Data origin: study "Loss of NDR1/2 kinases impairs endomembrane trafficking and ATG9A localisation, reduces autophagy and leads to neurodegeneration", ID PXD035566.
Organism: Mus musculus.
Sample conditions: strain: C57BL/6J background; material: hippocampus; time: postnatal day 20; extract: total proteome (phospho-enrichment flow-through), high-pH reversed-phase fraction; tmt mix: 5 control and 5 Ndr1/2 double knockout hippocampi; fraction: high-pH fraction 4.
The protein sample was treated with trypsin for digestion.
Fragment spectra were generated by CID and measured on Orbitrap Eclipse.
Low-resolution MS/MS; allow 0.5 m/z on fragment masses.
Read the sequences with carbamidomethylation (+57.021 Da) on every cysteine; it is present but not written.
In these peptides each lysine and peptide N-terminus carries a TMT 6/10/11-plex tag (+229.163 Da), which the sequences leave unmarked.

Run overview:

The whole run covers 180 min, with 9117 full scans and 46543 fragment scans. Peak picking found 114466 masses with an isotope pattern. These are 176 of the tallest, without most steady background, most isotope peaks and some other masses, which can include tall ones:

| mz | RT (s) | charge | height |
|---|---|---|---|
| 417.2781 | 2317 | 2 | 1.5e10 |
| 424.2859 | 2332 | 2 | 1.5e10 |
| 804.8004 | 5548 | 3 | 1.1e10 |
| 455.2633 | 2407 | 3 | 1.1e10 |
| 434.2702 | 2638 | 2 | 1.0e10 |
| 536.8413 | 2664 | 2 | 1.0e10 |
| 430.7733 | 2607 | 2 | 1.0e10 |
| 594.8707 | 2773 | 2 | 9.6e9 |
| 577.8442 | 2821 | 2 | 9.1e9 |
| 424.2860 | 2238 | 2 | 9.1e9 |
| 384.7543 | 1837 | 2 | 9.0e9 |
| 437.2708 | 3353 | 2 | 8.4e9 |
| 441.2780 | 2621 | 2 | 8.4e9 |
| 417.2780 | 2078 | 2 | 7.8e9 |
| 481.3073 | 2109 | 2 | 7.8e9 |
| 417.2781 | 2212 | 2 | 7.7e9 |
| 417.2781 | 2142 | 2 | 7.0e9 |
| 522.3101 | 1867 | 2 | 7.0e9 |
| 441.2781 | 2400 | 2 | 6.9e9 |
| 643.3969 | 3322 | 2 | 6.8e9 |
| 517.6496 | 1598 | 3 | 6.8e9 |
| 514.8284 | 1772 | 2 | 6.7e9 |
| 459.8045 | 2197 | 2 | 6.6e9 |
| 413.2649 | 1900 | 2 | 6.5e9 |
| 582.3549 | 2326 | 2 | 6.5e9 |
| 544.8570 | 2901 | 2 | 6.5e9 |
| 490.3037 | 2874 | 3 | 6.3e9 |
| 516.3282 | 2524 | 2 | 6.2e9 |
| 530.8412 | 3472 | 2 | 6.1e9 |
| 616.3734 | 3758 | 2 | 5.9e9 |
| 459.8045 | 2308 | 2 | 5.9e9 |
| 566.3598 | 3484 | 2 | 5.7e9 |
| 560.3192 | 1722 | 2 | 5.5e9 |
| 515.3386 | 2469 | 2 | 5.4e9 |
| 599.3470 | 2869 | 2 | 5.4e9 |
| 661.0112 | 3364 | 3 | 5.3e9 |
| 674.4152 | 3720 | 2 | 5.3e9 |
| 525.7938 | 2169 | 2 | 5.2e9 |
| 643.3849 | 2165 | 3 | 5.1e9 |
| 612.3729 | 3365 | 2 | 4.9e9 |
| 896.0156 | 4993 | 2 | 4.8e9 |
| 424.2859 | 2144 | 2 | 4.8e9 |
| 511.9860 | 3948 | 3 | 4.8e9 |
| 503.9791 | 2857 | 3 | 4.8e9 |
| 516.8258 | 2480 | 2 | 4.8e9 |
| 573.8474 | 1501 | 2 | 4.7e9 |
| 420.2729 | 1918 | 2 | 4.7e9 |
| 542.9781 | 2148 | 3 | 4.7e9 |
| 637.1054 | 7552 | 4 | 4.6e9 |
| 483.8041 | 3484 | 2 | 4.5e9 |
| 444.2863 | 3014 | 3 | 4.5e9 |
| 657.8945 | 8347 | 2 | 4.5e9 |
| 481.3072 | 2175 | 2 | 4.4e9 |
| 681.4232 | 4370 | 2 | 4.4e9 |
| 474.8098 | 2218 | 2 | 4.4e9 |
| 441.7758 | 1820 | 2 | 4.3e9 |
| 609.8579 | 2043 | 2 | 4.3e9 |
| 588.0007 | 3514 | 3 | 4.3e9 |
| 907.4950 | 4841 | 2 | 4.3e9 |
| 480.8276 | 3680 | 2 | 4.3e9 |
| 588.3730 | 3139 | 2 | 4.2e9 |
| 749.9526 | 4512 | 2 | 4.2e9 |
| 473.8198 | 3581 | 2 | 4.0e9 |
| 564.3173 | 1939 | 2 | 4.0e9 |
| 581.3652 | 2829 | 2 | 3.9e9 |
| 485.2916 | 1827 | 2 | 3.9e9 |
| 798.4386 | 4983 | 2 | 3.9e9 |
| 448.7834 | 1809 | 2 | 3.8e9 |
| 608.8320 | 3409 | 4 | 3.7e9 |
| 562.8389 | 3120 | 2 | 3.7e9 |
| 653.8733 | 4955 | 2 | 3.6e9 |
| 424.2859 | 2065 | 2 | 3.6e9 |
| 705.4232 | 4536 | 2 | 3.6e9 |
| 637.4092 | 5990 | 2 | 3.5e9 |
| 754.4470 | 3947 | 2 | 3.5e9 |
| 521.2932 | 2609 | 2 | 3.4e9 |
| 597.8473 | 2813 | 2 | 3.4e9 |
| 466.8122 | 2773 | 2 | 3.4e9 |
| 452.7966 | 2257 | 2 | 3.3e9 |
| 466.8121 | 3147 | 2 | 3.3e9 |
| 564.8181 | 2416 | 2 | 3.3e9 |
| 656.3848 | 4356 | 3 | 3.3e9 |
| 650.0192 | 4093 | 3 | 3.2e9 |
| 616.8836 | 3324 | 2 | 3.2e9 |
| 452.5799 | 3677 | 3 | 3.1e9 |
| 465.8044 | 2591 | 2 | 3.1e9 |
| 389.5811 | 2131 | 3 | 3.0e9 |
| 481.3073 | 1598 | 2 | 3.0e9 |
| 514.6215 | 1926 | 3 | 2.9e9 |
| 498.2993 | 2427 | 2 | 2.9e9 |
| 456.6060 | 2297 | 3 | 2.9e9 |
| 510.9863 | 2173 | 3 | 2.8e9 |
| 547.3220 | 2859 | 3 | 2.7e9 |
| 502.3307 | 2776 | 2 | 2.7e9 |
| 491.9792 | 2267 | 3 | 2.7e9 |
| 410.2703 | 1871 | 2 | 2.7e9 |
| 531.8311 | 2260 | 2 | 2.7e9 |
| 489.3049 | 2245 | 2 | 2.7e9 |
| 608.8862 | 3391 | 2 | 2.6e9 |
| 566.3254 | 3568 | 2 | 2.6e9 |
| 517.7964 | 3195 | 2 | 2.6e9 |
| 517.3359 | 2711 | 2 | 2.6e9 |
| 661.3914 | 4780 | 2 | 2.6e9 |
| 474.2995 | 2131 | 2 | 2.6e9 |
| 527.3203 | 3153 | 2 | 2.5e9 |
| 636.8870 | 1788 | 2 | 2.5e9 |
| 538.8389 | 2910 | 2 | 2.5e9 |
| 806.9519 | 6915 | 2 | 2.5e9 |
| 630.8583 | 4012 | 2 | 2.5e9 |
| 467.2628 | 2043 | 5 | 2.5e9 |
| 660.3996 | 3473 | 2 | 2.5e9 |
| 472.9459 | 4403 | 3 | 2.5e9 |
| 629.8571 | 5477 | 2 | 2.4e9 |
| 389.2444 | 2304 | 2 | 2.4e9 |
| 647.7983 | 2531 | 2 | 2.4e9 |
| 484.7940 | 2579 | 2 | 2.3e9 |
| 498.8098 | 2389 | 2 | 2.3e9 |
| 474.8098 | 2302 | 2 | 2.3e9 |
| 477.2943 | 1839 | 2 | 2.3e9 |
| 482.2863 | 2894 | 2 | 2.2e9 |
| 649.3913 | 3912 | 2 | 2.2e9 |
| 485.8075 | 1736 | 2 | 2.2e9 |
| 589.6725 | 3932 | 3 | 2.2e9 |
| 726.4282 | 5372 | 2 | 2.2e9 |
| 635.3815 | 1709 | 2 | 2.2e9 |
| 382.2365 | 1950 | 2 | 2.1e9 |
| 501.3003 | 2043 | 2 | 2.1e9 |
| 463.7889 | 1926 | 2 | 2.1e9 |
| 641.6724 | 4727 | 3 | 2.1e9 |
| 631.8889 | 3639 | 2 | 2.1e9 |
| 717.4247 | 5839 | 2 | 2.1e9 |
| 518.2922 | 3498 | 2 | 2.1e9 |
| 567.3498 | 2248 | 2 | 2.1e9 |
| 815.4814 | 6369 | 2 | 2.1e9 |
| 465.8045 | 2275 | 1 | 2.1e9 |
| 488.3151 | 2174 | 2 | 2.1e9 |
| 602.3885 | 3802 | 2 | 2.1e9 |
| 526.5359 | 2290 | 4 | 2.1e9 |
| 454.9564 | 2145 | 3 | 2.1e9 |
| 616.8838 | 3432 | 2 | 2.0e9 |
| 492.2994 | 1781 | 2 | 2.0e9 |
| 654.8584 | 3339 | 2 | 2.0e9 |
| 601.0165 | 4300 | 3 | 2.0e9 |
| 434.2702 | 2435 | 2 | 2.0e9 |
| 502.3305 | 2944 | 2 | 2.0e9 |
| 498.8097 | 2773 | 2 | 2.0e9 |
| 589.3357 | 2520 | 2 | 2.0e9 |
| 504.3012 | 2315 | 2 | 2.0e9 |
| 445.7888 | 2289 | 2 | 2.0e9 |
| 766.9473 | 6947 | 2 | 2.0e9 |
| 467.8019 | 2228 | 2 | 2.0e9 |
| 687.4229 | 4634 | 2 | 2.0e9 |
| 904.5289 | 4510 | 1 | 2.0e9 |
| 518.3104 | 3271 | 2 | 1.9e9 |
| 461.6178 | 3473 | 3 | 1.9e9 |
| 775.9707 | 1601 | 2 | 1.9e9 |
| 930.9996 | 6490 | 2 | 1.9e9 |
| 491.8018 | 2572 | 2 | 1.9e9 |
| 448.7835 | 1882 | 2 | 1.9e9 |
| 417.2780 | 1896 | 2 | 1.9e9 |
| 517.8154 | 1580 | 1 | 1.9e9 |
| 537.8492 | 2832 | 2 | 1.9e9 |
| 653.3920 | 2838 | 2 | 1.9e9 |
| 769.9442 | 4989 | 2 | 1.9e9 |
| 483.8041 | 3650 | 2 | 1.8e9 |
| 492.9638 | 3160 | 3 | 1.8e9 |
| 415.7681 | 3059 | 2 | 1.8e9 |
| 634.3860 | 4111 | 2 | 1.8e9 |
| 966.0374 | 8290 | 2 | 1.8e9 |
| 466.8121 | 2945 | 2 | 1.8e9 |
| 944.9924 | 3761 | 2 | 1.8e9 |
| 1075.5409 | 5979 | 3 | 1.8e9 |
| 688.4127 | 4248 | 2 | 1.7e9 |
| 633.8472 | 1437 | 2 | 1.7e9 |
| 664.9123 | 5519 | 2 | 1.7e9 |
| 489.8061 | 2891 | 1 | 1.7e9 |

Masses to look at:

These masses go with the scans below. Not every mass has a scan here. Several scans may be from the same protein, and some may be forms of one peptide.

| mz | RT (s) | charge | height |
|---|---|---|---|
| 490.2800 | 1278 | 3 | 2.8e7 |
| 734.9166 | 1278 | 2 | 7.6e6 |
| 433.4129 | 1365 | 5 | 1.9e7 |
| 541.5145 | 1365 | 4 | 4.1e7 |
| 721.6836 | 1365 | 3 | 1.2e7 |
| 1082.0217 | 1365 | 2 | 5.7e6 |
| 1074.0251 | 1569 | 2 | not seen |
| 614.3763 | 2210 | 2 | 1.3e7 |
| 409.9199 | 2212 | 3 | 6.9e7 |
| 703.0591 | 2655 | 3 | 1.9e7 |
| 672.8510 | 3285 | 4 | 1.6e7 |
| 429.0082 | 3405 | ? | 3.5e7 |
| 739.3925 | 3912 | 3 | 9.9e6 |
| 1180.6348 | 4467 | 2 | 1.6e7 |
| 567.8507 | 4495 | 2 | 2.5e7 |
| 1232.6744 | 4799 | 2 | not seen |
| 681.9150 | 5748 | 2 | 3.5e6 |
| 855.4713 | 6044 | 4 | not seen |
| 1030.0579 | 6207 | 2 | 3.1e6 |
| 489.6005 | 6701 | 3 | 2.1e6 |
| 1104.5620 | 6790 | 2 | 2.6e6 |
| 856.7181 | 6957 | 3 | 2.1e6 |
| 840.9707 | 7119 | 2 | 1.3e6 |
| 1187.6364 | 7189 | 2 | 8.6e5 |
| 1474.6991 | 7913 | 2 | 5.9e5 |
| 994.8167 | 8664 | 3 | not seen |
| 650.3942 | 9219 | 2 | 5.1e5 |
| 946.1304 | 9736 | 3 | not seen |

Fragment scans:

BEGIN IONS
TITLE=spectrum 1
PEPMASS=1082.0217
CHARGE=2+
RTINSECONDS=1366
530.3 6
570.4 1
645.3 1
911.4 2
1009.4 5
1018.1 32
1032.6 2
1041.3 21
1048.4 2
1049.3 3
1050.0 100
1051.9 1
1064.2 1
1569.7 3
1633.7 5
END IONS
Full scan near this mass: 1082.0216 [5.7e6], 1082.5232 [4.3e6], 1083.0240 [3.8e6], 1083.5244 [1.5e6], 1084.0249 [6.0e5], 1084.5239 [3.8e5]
ID: QLVM[Oxidation]NHM[Oxidation]HHEDQQVR (90%)
From: V-type proton ATPase subunit H (Atp6v1h, Q8BVE3)
Marked peaks: 530.3: y(4), 570.4: b(3), 645.3: y(5), 911.4: y(7), 1633.7: b(11)

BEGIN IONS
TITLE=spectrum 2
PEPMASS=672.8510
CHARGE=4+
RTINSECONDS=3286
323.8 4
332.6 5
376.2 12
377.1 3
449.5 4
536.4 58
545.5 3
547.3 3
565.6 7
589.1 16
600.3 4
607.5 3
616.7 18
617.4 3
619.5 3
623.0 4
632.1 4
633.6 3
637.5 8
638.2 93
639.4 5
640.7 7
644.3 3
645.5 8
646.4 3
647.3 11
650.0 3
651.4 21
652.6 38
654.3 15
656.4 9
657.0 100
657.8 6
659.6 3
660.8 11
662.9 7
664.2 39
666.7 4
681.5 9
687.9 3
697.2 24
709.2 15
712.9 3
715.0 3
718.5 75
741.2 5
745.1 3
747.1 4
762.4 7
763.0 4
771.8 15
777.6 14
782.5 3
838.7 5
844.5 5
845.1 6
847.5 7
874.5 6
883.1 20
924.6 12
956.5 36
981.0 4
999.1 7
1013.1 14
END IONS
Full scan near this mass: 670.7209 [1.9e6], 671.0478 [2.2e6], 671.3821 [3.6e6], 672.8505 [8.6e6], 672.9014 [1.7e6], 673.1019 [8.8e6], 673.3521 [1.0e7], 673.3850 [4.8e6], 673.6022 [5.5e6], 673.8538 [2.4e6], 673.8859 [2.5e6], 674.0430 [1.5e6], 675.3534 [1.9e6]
ID: STERETRQEYALAM[Oxidation]IQCK (99%)
From: V-type proton ATPase subunit H (Atp6v1h, Q8BVE3)
Marked peaks: 376.2: y(1), 377.1: y(1)+i, 536.4: y(2), 547.3: b(3), 589.1: b(13)(3+), 638.2: b(14)(3+), 718.5: b(16)(3+), 771.8: b(17)(3+), 777.6: y(4), 847.5: b(12)(2+), 883.1: b(13)(2+), 924.6: y(5), 956.5: b(14)(2+), 1013.1: b(15)(2+)

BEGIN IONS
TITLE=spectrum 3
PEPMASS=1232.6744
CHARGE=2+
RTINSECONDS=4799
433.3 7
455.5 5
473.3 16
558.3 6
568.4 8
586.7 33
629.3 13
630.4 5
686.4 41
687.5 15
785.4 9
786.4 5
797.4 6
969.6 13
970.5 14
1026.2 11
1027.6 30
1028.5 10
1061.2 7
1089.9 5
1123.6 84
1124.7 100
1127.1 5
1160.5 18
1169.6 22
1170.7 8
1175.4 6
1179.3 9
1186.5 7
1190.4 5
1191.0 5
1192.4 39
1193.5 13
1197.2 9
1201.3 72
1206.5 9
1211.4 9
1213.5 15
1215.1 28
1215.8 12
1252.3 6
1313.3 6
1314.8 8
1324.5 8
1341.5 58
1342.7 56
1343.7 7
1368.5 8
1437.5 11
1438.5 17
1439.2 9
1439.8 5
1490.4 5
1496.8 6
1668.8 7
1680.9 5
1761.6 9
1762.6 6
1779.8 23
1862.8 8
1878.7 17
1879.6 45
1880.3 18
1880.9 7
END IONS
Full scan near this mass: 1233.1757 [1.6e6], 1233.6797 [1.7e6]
ID: AATLPNTEGEQPGPSVGPVGK (99%)
From: Nitric oxide synthase-interacting protein (Nosip, Q9D6T0)
Marked peaks: 433.3: y(2), 473.3: b(3), 558.3: a(4), 568.4: b(4)-18, 629.3: y(4), 630.4: y(4)+i, 686.4: y(5), 687.5: y(5)+i, 785.4: y(6), 786.4: y(6)+i, 797.4: b(6), 969.6: y(8), 1026.2: y(9), 1027.6: b(8), 1028.5: b(8)+i, 1123.6: y(10), 1213.5: b(10), 1324.5: b(11)-17, 1341.5: b(11), 1342.7: b(11)+i, 1437.5: y(13), 1438.5: b(12), 1878.7: y(17)

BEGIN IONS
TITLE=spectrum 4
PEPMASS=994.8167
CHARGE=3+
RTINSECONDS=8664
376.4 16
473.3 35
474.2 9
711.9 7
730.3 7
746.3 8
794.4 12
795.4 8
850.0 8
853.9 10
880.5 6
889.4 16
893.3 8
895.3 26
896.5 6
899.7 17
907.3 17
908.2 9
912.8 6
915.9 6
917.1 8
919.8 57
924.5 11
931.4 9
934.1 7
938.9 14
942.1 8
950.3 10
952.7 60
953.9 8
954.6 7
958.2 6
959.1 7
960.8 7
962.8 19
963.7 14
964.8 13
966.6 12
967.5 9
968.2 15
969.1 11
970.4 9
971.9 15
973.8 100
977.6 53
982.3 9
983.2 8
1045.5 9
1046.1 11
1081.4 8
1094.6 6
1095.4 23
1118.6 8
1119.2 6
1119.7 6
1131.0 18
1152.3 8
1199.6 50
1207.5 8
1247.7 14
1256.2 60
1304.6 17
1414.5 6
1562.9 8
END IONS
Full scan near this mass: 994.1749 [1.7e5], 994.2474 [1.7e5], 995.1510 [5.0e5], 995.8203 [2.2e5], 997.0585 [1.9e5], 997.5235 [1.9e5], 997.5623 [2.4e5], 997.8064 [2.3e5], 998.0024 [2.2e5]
ID: NSEADGMFAYVFHDEFVASM[Oxidation]IK (99%)
From: Plexin-A4 (Plxna4, Q80UG2)
Marked peaks: 376.4: y(1), 746.3: b(5), 794.4: y(5), 850.0: b(13)(2+), 880.5: y(21)(3+), 893.3: y(6), 907.3: b(14)(2+) or y(13)-18(2+), 915.9: y(13)(2+), 962.8: b(15)-18(2+), 971.9: b(15)(2+), 1045.5: b(16)(2+), 1081.4: b(8), 1095.4: b(17)(2+), 1119.2: y(17)(2+), 1247.7: b(20)(2+), 1414.5: b(11)

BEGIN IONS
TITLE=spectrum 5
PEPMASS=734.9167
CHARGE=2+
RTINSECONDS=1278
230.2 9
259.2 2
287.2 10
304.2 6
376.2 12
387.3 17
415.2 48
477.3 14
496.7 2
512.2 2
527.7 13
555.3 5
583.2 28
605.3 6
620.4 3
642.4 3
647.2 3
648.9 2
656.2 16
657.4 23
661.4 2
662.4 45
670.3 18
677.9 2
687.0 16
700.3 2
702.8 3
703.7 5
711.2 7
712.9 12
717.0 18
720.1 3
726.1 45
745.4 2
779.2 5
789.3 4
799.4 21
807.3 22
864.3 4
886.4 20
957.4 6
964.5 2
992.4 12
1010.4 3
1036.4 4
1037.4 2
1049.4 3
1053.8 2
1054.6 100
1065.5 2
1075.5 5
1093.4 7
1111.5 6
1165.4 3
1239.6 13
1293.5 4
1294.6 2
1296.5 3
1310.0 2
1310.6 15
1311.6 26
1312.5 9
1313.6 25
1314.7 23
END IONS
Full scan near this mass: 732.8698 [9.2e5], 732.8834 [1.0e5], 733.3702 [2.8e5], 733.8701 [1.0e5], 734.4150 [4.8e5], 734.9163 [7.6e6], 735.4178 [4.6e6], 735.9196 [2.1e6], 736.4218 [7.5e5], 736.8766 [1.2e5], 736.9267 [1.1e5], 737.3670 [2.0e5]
ID: GQPASHGQTK (99%)
From: Large ribosomal subunit protein uL3m (Mrpl3, Q99N95)
Marked peaks: 259.2: a(1), 287.2: b(1), 376.2: y(1), 387.3: a(2), 415.2: b(2), 477.3: y(2), 512.2: b(3), 527.7: y(8)(2+), 555.3: a(4), 583.2: b(4), 605.3: y(3), 642.4: a(5), 662.4: y(4), 670.3: b(5), 726.1: p-18(2+), 789.3: b(6)-18, 799.4: y(5), 807.3: b(6), 864.3: b(7), 886.4: y(6), 957.4: y(7), 992.4: b(8), 1036.4: y(8)-18, 1054.6: y(8), 1075.5: b(9)-18, 1093.4: b(9)

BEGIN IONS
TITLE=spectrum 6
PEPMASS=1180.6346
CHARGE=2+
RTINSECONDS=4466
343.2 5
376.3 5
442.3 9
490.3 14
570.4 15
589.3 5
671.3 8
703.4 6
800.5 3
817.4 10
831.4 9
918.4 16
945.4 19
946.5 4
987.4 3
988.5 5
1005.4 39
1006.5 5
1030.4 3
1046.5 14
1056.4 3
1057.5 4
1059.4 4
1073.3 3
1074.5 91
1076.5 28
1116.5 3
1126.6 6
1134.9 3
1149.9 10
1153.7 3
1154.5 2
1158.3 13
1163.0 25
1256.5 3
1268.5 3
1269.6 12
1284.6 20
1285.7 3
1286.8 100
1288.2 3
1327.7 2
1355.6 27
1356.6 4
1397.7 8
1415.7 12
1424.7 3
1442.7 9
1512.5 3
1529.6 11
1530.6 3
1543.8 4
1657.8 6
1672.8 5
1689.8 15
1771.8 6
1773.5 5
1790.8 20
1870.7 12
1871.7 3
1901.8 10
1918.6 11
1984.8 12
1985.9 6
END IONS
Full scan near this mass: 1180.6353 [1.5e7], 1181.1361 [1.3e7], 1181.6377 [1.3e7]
ID: IVQTCNEPLASTNNVNK (99%)
From: Plexin-A4 (Plxna4, Q80UG2)
Marked peaks: 343.2: b(1), 376.3: y(1), 442.3: b(2), 490.3: y(2), 570.4: b(3), 589.3: y(3), 671.3: b(4), 703.4: y(4), 800.5: y(5)-17, 817.4: y(5), 831.4: b(5), 918.4: y(6), 945.4: b(6), 946.5: b(6)+i, 987.4: y(7)-18, 988.5: y(7)-17, 1005.4: y(7), 1006.5: y(7)+i, 1046.5: a(7), 1056.4: b(7)-18, 1057.5: b(7)-17, 1074.5: b(7), 1076.5: y(8), 1268.5: y(10)-18, 1269.6: y(10)-17, 1284.6: b(9), 1285.7: b(9)+i, 1286.8: y(10), 1327.7: a(10), 1355.6: b(10), 1356.6: b(10)+i, 1397.7: y(11)-18, 1415.7: y(11), 1424.7: b(11)-18, 1442.7: b(11), 1529.6: y(12), 1530.6: y(12)+i, 1543.8: b(12), 1657.8: b(13), 1672.8: y(13)-17, 1689.8: y(13), 1771.8: b(14), 1790.8: y(14), 1901.8: y(15)-17, 1984.8: b(16), 1985.9: b(16)+i

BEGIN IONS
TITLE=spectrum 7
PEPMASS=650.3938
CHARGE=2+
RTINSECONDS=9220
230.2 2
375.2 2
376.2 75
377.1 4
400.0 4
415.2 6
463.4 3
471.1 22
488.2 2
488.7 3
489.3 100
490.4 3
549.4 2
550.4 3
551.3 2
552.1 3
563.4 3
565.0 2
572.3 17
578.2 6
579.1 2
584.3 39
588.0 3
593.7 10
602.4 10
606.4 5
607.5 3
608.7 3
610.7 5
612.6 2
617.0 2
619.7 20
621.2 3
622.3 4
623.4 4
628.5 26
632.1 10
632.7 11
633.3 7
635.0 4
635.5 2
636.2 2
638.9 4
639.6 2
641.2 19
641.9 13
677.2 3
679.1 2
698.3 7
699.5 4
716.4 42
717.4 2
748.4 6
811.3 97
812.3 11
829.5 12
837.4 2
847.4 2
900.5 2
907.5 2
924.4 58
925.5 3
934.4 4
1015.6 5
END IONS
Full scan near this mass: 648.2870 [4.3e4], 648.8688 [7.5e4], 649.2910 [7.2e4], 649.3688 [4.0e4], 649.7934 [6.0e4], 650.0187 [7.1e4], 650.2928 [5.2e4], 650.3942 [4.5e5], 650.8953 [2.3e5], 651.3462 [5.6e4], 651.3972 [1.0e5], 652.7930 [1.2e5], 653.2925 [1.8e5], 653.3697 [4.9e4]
ID: unknown

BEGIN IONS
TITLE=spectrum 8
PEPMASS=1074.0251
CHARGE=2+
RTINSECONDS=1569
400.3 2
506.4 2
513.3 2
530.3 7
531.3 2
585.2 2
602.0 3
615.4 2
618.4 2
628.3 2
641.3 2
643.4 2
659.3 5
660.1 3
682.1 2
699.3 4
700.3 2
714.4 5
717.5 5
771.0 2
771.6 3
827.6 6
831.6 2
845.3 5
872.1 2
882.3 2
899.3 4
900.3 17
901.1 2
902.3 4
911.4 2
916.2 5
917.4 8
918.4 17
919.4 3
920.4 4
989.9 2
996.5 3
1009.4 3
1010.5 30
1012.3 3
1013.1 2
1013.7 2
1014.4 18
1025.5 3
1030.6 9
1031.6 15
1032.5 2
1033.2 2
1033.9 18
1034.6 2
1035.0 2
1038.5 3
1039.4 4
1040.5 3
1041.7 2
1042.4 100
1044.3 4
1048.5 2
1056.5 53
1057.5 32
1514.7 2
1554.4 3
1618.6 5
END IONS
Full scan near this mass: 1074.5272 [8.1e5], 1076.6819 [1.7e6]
ID: no peptide assigned

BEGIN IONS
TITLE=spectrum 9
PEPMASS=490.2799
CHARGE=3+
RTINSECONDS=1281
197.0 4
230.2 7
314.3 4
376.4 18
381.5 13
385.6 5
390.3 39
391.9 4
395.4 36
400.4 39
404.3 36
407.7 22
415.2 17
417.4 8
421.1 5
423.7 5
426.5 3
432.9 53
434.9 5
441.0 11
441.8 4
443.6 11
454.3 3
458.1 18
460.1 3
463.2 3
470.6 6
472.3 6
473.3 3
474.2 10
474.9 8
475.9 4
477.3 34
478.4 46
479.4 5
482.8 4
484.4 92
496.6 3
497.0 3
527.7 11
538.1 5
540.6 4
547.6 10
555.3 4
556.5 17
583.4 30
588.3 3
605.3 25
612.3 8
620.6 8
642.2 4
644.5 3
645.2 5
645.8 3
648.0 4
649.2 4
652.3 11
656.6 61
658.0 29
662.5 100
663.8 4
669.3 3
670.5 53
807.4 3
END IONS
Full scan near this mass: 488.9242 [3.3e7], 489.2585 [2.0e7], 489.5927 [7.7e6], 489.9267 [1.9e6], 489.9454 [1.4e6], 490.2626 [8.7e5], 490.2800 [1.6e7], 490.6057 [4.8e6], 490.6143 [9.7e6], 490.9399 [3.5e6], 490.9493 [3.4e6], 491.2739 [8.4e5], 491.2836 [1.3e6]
Same neutral mass as scan 5, at another charge and at about the same time. Recurring here: scan 5's b(4), b(5), b(6), y(1), y(2), y(3), y(4) and y(8)(2+).
ID: GQPASHGQTK (99%)
From: Large ribosomal subunit protein uL3m (Mrpl3, Q99N95)
Marked peaks: 376.4: y(1), 395.4: b(6)-18(2+) or y(9)(3+), 400.4: y(5)(2+), 404.3: b(6)(2+), 415.2: b(2), 432.9: b(7)(2+), 443.6: y(6)(2+), 477.3: y(2), 527.7: y(8)(2+), 547.6: b(9)(2+), 583.4: b(4), 605.3: y(3), 644.5: y(4)-18, 662.5: y(4), 670.5: b(5), 807.4: b(6)

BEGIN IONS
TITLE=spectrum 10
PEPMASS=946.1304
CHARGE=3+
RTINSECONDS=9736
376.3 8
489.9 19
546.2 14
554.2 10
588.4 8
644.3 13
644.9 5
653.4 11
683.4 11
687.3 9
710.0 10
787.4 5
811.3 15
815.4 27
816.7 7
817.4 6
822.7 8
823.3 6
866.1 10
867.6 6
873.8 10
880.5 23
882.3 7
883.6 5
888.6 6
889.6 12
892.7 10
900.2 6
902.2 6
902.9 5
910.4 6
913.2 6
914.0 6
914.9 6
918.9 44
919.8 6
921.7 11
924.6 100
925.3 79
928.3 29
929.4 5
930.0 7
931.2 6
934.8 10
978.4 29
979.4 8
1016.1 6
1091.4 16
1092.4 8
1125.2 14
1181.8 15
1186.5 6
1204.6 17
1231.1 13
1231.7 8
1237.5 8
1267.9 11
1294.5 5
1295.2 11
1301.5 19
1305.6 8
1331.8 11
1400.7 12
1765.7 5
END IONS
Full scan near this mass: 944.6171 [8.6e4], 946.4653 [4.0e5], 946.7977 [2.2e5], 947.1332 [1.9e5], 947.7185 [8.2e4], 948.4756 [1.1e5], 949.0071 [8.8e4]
ID: EQTVQYILTMVDDM[Oxidation]LQENHQR (99%)
From: V-type proton ATPase subunit H (Atp6v1h, Q8BVE3)
Marked peaks: 489.9: b(6)(2+), 546.2: b(7)(2+), 554.2: y(4), 588.4: b(3), 653.4: b(9)(2+), 683.4: y(5), 687.3: b(4), 710.0: b(10)-18(2+), 787.4: a(5), 811.3: y(6), 815.4: b(5), 873.8: y(14)(2+), 883.6: b(13)(2+), 924.6: y(7), 930.0: y(15)(2+), 978.4: b(6), 979.4: b(6)+i, 1091.4: b(7), 1092.4: b(7)+i, 1125.2: y(18)(2+), 1186.5: y(9), 1204.6: b(8), 1231.1: y(20)-17(2+) or y(20)-18(2+), 1267.9: b(19)(2+), 1301.5: y(10), 1305.6: b(9), 1331.8: b(20)(2+), 1400.7: y(11), 1765.7: b(13)

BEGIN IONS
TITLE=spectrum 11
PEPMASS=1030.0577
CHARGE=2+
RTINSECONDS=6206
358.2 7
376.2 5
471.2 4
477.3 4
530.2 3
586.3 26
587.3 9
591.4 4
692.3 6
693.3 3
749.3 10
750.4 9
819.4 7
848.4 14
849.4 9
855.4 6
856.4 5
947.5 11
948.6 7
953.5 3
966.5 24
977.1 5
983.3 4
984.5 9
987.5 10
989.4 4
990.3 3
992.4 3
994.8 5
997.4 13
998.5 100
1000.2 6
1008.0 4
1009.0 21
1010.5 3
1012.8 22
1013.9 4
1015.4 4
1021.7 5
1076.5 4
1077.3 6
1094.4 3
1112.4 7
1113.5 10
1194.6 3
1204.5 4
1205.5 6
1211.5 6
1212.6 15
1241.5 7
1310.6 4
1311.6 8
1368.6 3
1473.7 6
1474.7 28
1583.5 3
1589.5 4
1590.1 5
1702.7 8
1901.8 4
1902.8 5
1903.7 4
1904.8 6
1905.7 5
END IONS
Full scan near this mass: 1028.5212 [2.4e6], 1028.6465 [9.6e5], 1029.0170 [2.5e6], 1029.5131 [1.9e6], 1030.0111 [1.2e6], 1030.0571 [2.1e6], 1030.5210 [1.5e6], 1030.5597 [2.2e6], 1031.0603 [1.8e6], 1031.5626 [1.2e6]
ID: QIDYVVEQYTNTK (99%)
From: Prominin-1 (Prom1, O54990)
Marked peaks: 376.2: y(1), 471.2: b(2), 477.3: y(2), 586.3: b(3), 587.3: b(3)+i, 591.4: y(3), 692.3: y(4), 693.3: y(4)+i, 749.3: b(4), 848.4: b(5), 849.4: b(5)+i, 855.4: y(5), 947.5: b(6), 948.6: b(6)+i, 966.5: y(6)-17, 1076.5: b(7), 1094.4: y(7)-18, 1112.4: y(7), 1194.6: y(8)-17, 1204.5: b(8), 1211.5: y(8), 1310.6: y(9), 1473.7: y(10)

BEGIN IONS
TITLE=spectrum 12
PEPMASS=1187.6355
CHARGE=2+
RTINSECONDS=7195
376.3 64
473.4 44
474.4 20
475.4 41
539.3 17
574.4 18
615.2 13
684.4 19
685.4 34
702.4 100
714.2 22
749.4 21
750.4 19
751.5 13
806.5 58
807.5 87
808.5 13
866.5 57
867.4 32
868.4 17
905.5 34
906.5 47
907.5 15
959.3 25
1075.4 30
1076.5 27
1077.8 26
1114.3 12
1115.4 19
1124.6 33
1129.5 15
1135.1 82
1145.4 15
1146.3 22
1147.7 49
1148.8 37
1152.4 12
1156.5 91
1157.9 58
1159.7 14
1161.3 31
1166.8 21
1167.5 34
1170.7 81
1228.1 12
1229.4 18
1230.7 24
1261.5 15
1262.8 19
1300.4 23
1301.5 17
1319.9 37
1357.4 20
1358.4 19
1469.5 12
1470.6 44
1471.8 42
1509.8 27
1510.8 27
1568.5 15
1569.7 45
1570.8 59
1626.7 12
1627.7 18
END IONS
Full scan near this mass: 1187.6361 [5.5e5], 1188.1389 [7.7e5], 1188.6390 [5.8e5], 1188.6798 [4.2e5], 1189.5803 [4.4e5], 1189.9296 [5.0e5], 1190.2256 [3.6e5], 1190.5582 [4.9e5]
ID: YETQDTFNAGIVGPLYK (99%)
From: Prominin-1 (Prom1, O54990)
Marked peaks: 376.3: y(1), 539.3: y(2), 749.4: y(4), 806.5: y(5), 866.5: b(5), 867.4: b(5)+i, 905.5: y(6), 1075.4: y(8), 1114.3: b(7), 1469.5: b(11), 1568.5: b(12)

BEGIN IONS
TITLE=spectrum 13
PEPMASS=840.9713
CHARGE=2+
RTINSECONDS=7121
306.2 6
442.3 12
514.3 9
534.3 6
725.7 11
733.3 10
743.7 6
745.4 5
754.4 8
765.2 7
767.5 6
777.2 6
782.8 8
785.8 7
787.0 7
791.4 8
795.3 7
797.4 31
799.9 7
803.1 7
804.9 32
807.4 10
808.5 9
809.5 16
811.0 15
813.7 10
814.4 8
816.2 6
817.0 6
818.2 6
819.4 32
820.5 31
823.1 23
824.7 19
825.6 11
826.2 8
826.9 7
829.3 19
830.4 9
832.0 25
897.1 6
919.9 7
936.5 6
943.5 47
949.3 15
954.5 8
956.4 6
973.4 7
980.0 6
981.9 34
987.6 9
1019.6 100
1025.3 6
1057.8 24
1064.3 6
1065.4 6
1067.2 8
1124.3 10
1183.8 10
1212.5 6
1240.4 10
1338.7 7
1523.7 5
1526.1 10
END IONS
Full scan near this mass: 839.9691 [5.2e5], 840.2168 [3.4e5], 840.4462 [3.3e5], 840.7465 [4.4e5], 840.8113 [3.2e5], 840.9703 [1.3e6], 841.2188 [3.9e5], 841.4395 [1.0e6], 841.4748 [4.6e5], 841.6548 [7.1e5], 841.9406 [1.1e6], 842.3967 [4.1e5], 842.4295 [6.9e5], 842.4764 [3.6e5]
ID: LTISYEELSQIR (90%)
From: Semaphorin-4G (Sema4g, Q9WUH7)
Marked peaks: 745.4: y(6), 807.4: b(5), 832.0: p-18(2+), 936.5: b(6), 1065.4: b(7), 1124.3: y(9), 1338.7: y(11)

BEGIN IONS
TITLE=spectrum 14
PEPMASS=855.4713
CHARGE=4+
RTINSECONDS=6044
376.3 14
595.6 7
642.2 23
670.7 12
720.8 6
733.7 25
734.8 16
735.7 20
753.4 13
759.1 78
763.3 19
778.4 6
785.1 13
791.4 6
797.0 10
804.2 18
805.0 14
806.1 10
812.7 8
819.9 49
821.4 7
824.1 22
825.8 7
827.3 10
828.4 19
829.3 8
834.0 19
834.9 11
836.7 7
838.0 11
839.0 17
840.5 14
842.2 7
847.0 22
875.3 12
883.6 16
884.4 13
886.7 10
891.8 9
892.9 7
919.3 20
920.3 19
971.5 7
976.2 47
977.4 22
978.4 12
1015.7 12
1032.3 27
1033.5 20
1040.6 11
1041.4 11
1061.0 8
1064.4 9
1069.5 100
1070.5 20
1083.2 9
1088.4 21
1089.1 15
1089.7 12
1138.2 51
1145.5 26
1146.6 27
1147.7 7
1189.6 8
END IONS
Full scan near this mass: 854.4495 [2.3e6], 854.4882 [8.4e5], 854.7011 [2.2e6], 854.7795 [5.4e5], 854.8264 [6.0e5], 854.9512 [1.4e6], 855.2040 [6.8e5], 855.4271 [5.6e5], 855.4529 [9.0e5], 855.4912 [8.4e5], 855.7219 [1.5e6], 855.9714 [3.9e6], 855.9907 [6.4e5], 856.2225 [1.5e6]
ID: TSESEGVLLHGEGQQGDYITLELKK (99%)
From: Contactin-associated protein-like 2 (Cntnap2, Q9CPW0)
Marked peaks: 376.3: y(1), 595.6: y(6)(2+), 759.1: y(16)(3+), 763.3: b(5) or b(13)(2+), 819.9: y(10)(2+) or b(6), 827.3: b(14)(2+), 883.6: y(11)(2+), 891.8: b(15)(2+), 919.3: b(7), 976.2: y(13)(2+), 1032.3: b(8), 1033.5: b(8)+i, 1040.6: y(14)(2+), 1069.5: y(15)(2+), 1145.5: b(9), 1189.6: y(6)

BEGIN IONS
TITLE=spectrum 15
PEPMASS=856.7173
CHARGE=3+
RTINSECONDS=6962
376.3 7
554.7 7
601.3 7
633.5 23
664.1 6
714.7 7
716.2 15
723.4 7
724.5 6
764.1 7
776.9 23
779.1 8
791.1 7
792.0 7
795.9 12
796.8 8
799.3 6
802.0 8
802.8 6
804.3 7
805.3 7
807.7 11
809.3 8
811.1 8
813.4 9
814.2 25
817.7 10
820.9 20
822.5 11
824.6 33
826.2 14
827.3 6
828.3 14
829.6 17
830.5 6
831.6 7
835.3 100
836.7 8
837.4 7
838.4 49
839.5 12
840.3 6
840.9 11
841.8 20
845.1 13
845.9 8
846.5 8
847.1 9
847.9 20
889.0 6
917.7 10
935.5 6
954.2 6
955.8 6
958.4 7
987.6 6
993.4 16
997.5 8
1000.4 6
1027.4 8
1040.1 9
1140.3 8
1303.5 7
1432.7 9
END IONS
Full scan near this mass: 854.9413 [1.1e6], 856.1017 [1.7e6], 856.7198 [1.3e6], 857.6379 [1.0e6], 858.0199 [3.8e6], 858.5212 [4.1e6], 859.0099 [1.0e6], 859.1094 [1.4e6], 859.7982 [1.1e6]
ID: NMETMHM[Dioxidation]EYFEEAVNYLR (20%); or NMETM[Dioxidation]HMEYFEEAVNYLR (15%); or none of these (65%)
From: Acyl-coenzyme A thioesterase 1 (Acot1, O55137), if the peptide is right
Marked peaks under the best match: 633.5: b(8)(2+), 714.7: b(9)(2+), 846.5: y(7)-18, 917.7: b(12)(2+), 993.4: y(8), 1303.5: y(10), 1432.7: y(11)

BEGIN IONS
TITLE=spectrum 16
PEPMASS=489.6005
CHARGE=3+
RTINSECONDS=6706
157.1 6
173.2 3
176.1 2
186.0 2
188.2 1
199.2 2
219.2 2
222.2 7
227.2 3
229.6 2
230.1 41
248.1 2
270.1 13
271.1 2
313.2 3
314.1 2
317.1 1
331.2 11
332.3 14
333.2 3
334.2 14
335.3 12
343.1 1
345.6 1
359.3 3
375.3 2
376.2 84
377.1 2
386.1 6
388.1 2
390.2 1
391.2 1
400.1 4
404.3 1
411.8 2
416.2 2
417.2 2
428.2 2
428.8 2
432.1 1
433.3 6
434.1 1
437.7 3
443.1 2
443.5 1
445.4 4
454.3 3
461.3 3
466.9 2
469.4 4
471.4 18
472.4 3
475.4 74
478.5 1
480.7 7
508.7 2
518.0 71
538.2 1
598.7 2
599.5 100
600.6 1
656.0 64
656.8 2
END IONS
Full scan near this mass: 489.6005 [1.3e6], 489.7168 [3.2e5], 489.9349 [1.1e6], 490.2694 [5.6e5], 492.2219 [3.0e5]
ID: unidentified

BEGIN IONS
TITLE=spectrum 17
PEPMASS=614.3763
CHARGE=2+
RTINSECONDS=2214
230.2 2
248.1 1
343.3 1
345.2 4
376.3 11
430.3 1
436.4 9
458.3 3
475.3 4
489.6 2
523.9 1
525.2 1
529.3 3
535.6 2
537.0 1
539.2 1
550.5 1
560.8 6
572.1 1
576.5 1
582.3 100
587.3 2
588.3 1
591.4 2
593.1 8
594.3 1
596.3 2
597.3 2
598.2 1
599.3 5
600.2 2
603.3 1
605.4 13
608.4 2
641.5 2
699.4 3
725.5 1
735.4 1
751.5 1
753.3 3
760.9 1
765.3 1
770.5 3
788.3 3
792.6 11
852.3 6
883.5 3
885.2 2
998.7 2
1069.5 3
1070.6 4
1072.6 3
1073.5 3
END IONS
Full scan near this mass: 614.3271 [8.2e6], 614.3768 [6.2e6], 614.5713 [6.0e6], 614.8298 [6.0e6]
ID: DIASHVK (98%)
From: Plexin-A4 (Plxna4, Q80UG2)
Marked peaks: 345.2: b(1), 376.3: y(1), 475.3: y(2), 529.3: b(3), 599.3: b(4)-17, 600.2: b(4)-17+i, 605.4: p-18(2+), 699.4: y(4), 770.5: y(5), 852.3: b(6), 883.5: y(6)

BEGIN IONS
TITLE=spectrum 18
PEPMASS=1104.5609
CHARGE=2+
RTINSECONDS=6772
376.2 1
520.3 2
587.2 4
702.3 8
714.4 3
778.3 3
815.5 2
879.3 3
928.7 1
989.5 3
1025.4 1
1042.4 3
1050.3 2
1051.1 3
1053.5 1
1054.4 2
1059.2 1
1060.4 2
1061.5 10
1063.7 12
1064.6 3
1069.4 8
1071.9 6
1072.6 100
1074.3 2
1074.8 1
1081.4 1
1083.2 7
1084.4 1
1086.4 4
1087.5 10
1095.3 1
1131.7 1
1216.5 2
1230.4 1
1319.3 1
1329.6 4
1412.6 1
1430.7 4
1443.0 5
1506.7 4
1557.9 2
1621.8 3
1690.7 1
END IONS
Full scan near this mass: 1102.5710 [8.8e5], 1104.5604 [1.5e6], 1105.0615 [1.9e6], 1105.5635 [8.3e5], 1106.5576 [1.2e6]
ID: NQDDSSLLNLTPYPM[Oxidation]VR (90%)
From: Regulator of G-protein signaling 7-binding protein (Rgs7bp, Q8BQP9)
Marked peaks: 587.2: b(3), 702.3: b(4), 778.3: y(6), 879.3: y(7), 989.5: b(7), 1216.5: b(9), 1329.6: b(10), 1412.6: b(11)-18, 1430.7: b(11), 1506.7: y(13), 1621.8: y(14)

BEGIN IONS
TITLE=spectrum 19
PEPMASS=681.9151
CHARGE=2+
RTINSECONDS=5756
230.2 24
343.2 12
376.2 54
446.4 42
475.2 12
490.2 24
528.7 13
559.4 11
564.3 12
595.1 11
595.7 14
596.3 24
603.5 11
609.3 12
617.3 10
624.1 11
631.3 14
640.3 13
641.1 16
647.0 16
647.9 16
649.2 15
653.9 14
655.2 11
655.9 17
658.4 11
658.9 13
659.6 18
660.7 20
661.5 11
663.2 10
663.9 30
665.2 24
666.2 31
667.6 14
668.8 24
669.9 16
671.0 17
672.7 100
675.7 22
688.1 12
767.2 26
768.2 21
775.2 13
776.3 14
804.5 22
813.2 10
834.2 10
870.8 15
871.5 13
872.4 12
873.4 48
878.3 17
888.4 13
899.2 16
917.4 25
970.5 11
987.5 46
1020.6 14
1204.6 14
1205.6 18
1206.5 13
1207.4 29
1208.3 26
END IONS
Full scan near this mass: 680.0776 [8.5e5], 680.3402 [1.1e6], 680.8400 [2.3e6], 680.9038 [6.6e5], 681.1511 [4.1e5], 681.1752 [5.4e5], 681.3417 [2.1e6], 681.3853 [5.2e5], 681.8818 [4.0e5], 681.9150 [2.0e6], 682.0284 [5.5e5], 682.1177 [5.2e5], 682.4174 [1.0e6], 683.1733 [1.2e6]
ID: TDLESLVK (70%); or LDTESLVK (30%)
From: Prominin-1 (Prom1, O54990), if the peptide is right
Marked peaks under the best match: 376.2: y(1), 446.4: b(2), 475.2: y(2), 559.4: b(3), 658.4: y(4)-17, 672.7: p-18(2+), 775.2: b(5), 804.5: y(5), 888.4: b(6), 917.4: y(6), 987.5: b(7)

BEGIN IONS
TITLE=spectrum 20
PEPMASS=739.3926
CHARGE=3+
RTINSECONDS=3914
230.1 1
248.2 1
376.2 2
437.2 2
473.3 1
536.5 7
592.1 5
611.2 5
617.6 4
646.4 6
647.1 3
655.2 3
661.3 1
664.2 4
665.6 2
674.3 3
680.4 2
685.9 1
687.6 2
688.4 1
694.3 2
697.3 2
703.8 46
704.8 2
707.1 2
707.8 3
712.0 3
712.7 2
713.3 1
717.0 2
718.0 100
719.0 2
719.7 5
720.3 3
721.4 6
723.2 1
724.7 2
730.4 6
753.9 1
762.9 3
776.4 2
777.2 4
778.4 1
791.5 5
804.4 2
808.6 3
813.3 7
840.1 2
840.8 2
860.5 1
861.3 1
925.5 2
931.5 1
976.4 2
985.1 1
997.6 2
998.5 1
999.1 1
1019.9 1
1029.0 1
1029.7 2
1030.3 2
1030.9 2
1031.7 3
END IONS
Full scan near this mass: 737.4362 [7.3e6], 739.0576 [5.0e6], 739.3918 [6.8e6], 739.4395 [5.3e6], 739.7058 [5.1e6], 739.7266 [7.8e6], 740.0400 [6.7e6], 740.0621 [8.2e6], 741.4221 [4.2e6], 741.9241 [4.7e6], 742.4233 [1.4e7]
ID: ETRQEYALAM[Oxidation]IQCK selected as M+1 (70%); or none of these (30%)
From: V-type proton ATPase subunit H (Atp6v1h, Q8BVE3), if the peptide is right
Marked peaks: 664.2: y(3), 719.7: b(10)(2+), 776.4: b(11)(2+)

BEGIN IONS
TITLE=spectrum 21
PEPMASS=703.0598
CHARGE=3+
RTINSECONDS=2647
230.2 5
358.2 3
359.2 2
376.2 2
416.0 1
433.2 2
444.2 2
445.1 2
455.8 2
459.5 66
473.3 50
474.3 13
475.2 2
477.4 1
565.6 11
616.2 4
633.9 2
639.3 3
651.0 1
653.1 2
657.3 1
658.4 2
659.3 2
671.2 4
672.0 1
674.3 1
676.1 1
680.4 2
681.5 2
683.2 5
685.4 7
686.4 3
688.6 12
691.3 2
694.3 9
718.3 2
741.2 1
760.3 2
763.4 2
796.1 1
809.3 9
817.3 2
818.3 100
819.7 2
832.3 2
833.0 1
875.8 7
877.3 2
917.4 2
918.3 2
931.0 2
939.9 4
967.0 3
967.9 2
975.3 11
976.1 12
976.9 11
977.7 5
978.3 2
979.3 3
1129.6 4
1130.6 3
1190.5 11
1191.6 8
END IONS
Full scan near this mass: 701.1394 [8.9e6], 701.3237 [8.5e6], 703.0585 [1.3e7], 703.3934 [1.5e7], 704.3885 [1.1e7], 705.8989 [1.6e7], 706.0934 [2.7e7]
ID: QDPGSYTPDSKPK (99%)
From: Membrane protein MLC1 (Mlc1, Q8VHK5)
Marked peaks: 459.5: y(4)(2+), 473.3: y(2) or b(2), 565.6: y(6)(2+), 639.3: b(10)(2+), 688.6: y(8)-18(2+), 818.3: y(11)(2+) or b(11)(2+), 877.3: b(6), 917.4: y(4), 978.3: b(7), 1129.6: y(6), 1130.6: y(6)+i, 1190.5: b(9), 1191.6: b(9)+i

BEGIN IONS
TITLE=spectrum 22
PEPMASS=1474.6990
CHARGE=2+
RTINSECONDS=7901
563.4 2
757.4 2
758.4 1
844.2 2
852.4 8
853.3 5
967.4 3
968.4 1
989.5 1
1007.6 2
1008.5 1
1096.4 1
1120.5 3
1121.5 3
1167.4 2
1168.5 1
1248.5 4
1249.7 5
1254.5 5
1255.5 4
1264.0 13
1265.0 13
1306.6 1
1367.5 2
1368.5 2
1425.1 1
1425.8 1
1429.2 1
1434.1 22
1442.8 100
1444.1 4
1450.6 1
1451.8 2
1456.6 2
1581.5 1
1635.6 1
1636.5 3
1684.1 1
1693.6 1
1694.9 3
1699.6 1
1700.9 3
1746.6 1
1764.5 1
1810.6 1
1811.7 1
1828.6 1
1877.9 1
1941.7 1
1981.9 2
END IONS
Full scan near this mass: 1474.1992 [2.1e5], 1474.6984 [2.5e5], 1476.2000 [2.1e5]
ID: VNWQSYLQ[Deamidated]GQM[Oxidation]ISAEDCEFIQR (45%); or VNWQSYLQGQM[Oxidation]ISAEDCEFIQR selected as M+1 (30%); or VNWQSYLQGQ[Deamidated]M[Oxidation]ISAEDCEFIQR (10%)
From: V-type proton ATPase subunit H (Atp6v1h, Q8BVE3)
Marked peaks under the best match: 757.4: b(4), 758.4: b(4)+i, 852.4: y(6), 853.3: y(6)+i, 967.4: y(7), 968.4: y(7)+i, 1007.6: b(6), 1008.5: b(6)+i, 1096.4: y(8), 1120.5: b(7), 1121.5: b(7)+i, 1167.4: y(9), 1168.5: y(9)+i, 1249.7: b(8), 1254.5: y(10), 1255.5: y(10)+i, 1306.6: b(9), 1367.5: y(11), 1368.5: y(11)+i, 1694.9: b(12), 1981.9: b(15)

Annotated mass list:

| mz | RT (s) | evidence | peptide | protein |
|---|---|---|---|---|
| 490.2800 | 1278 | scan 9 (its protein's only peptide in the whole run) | GQPASHGQTK | Mrpl3 (rests on one peptide) |
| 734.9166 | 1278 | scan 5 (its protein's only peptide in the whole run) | GQPASHGQTK | Mrpl3 (rests on one peptide) |
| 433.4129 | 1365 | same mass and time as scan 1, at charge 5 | QLVM[Oxidation]NHM[Oxidation]HHEDQQVR | Atp6v1h |
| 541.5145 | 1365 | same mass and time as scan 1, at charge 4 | QLVM[Oxidation]NHM[Oxidation]HHEDQQVR | Atp6v1h |
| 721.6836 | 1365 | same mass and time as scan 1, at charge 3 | QLVM[Oxidation]NHM[Oxidation]HHEDQQVR | Atp6v1h |
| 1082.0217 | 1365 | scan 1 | QLVM[Oxidation]NHM[Oxidation]HHEDQQVR | Atp6v1h |
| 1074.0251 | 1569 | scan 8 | no label | - |
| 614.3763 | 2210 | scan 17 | DIASHVK | Plxna4 |
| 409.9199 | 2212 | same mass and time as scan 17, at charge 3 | DIASHVK | Plxna4 |
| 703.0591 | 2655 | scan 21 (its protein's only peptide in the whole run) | QDPGSYTPDSKPK | Mlc1 (rests on one peptide) |
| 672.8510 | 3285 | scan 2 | STERETRQEYALAM[Oxidation]IQCK | Atp6v1h |
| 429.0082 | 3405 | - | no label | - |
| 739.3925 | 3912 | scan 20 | ETRQEYALAM[Oxidation]IQCK selected as M+1 (uncertain) | Atp6v1h, if the peptide is right |
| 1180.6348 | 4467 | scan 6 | IVQTCNEPLASTNNVNK | Plxna4 |
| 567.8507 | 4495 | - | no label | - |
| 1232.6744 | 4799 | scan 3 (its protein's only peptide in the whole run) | AATLPNTEGEQPGPSVGPVGK | Nosip (rests on one peptide) |
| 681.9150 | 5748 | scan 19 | TDLESLVK (uncertain) | Prom1, if the peptide is right |
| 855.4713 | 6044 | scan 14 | TSESEGVLLHGEGQQGDYITLELKK | Cntnap2 |
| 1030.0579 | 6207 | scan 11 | QIDYVVEQYTNTK | Prom1 |
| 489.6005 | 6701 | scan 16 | no label | - |
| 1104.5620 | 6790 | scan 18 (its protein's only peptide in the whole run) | NQDDSSLLNLTPYPM[Oxidation]VR | Rgs7bp (rests on one peptide) |
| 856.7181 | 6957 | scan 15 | NMETMHM[Dioxidation]EYFEEAVNYLR (only a guess) | Acot1, if the peptide is right |
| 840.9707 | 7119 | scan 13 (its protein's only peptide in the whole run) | LTISYEELSQIR | Sema4g (rests on one peptide) |
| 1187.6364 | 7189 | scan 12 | YETQDTFNAGIVGPLYK | Prom1 |
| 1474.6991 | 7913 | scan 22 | VNWQSYLQ[Deamidated]GQM[Oxidation]ISAEDCEFIQR (uncertain) | Atp6v1h |
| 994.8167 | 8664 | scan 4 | NSEADGMFAYVFHDEFVASM[Oxidation]IK | Plxna4 |
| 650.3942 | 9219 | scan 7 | no label | - |
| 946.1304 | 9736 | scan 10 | EQTVQYILTMVDDM[Oxidation]LQENHQR | Atp6v1h |

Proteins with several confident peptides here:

- Scans 1, 2, 10 and 22: 4 peptides of V-type proton ATPase subunit H (Atp6v1h, Q8BVE3). These scans cover residues 31-52, 87-107, 296-313 and 435-449 of its 483 residues. Scan 20 may belong here too.
- Scans 4, 6 and 17: 3 peptides of Plexin-A4 (Plxna4, Q80UG2). These scans cover residues 99-115, 206-227 and 888-894 of its 1893 residues.
- Scans 11 and 12: 2 peptides of Prominin-1 (Prom1, O54990). These scans cover residues 41-57 and 212-224 of its 867 residues. Scan 19 may belong here too.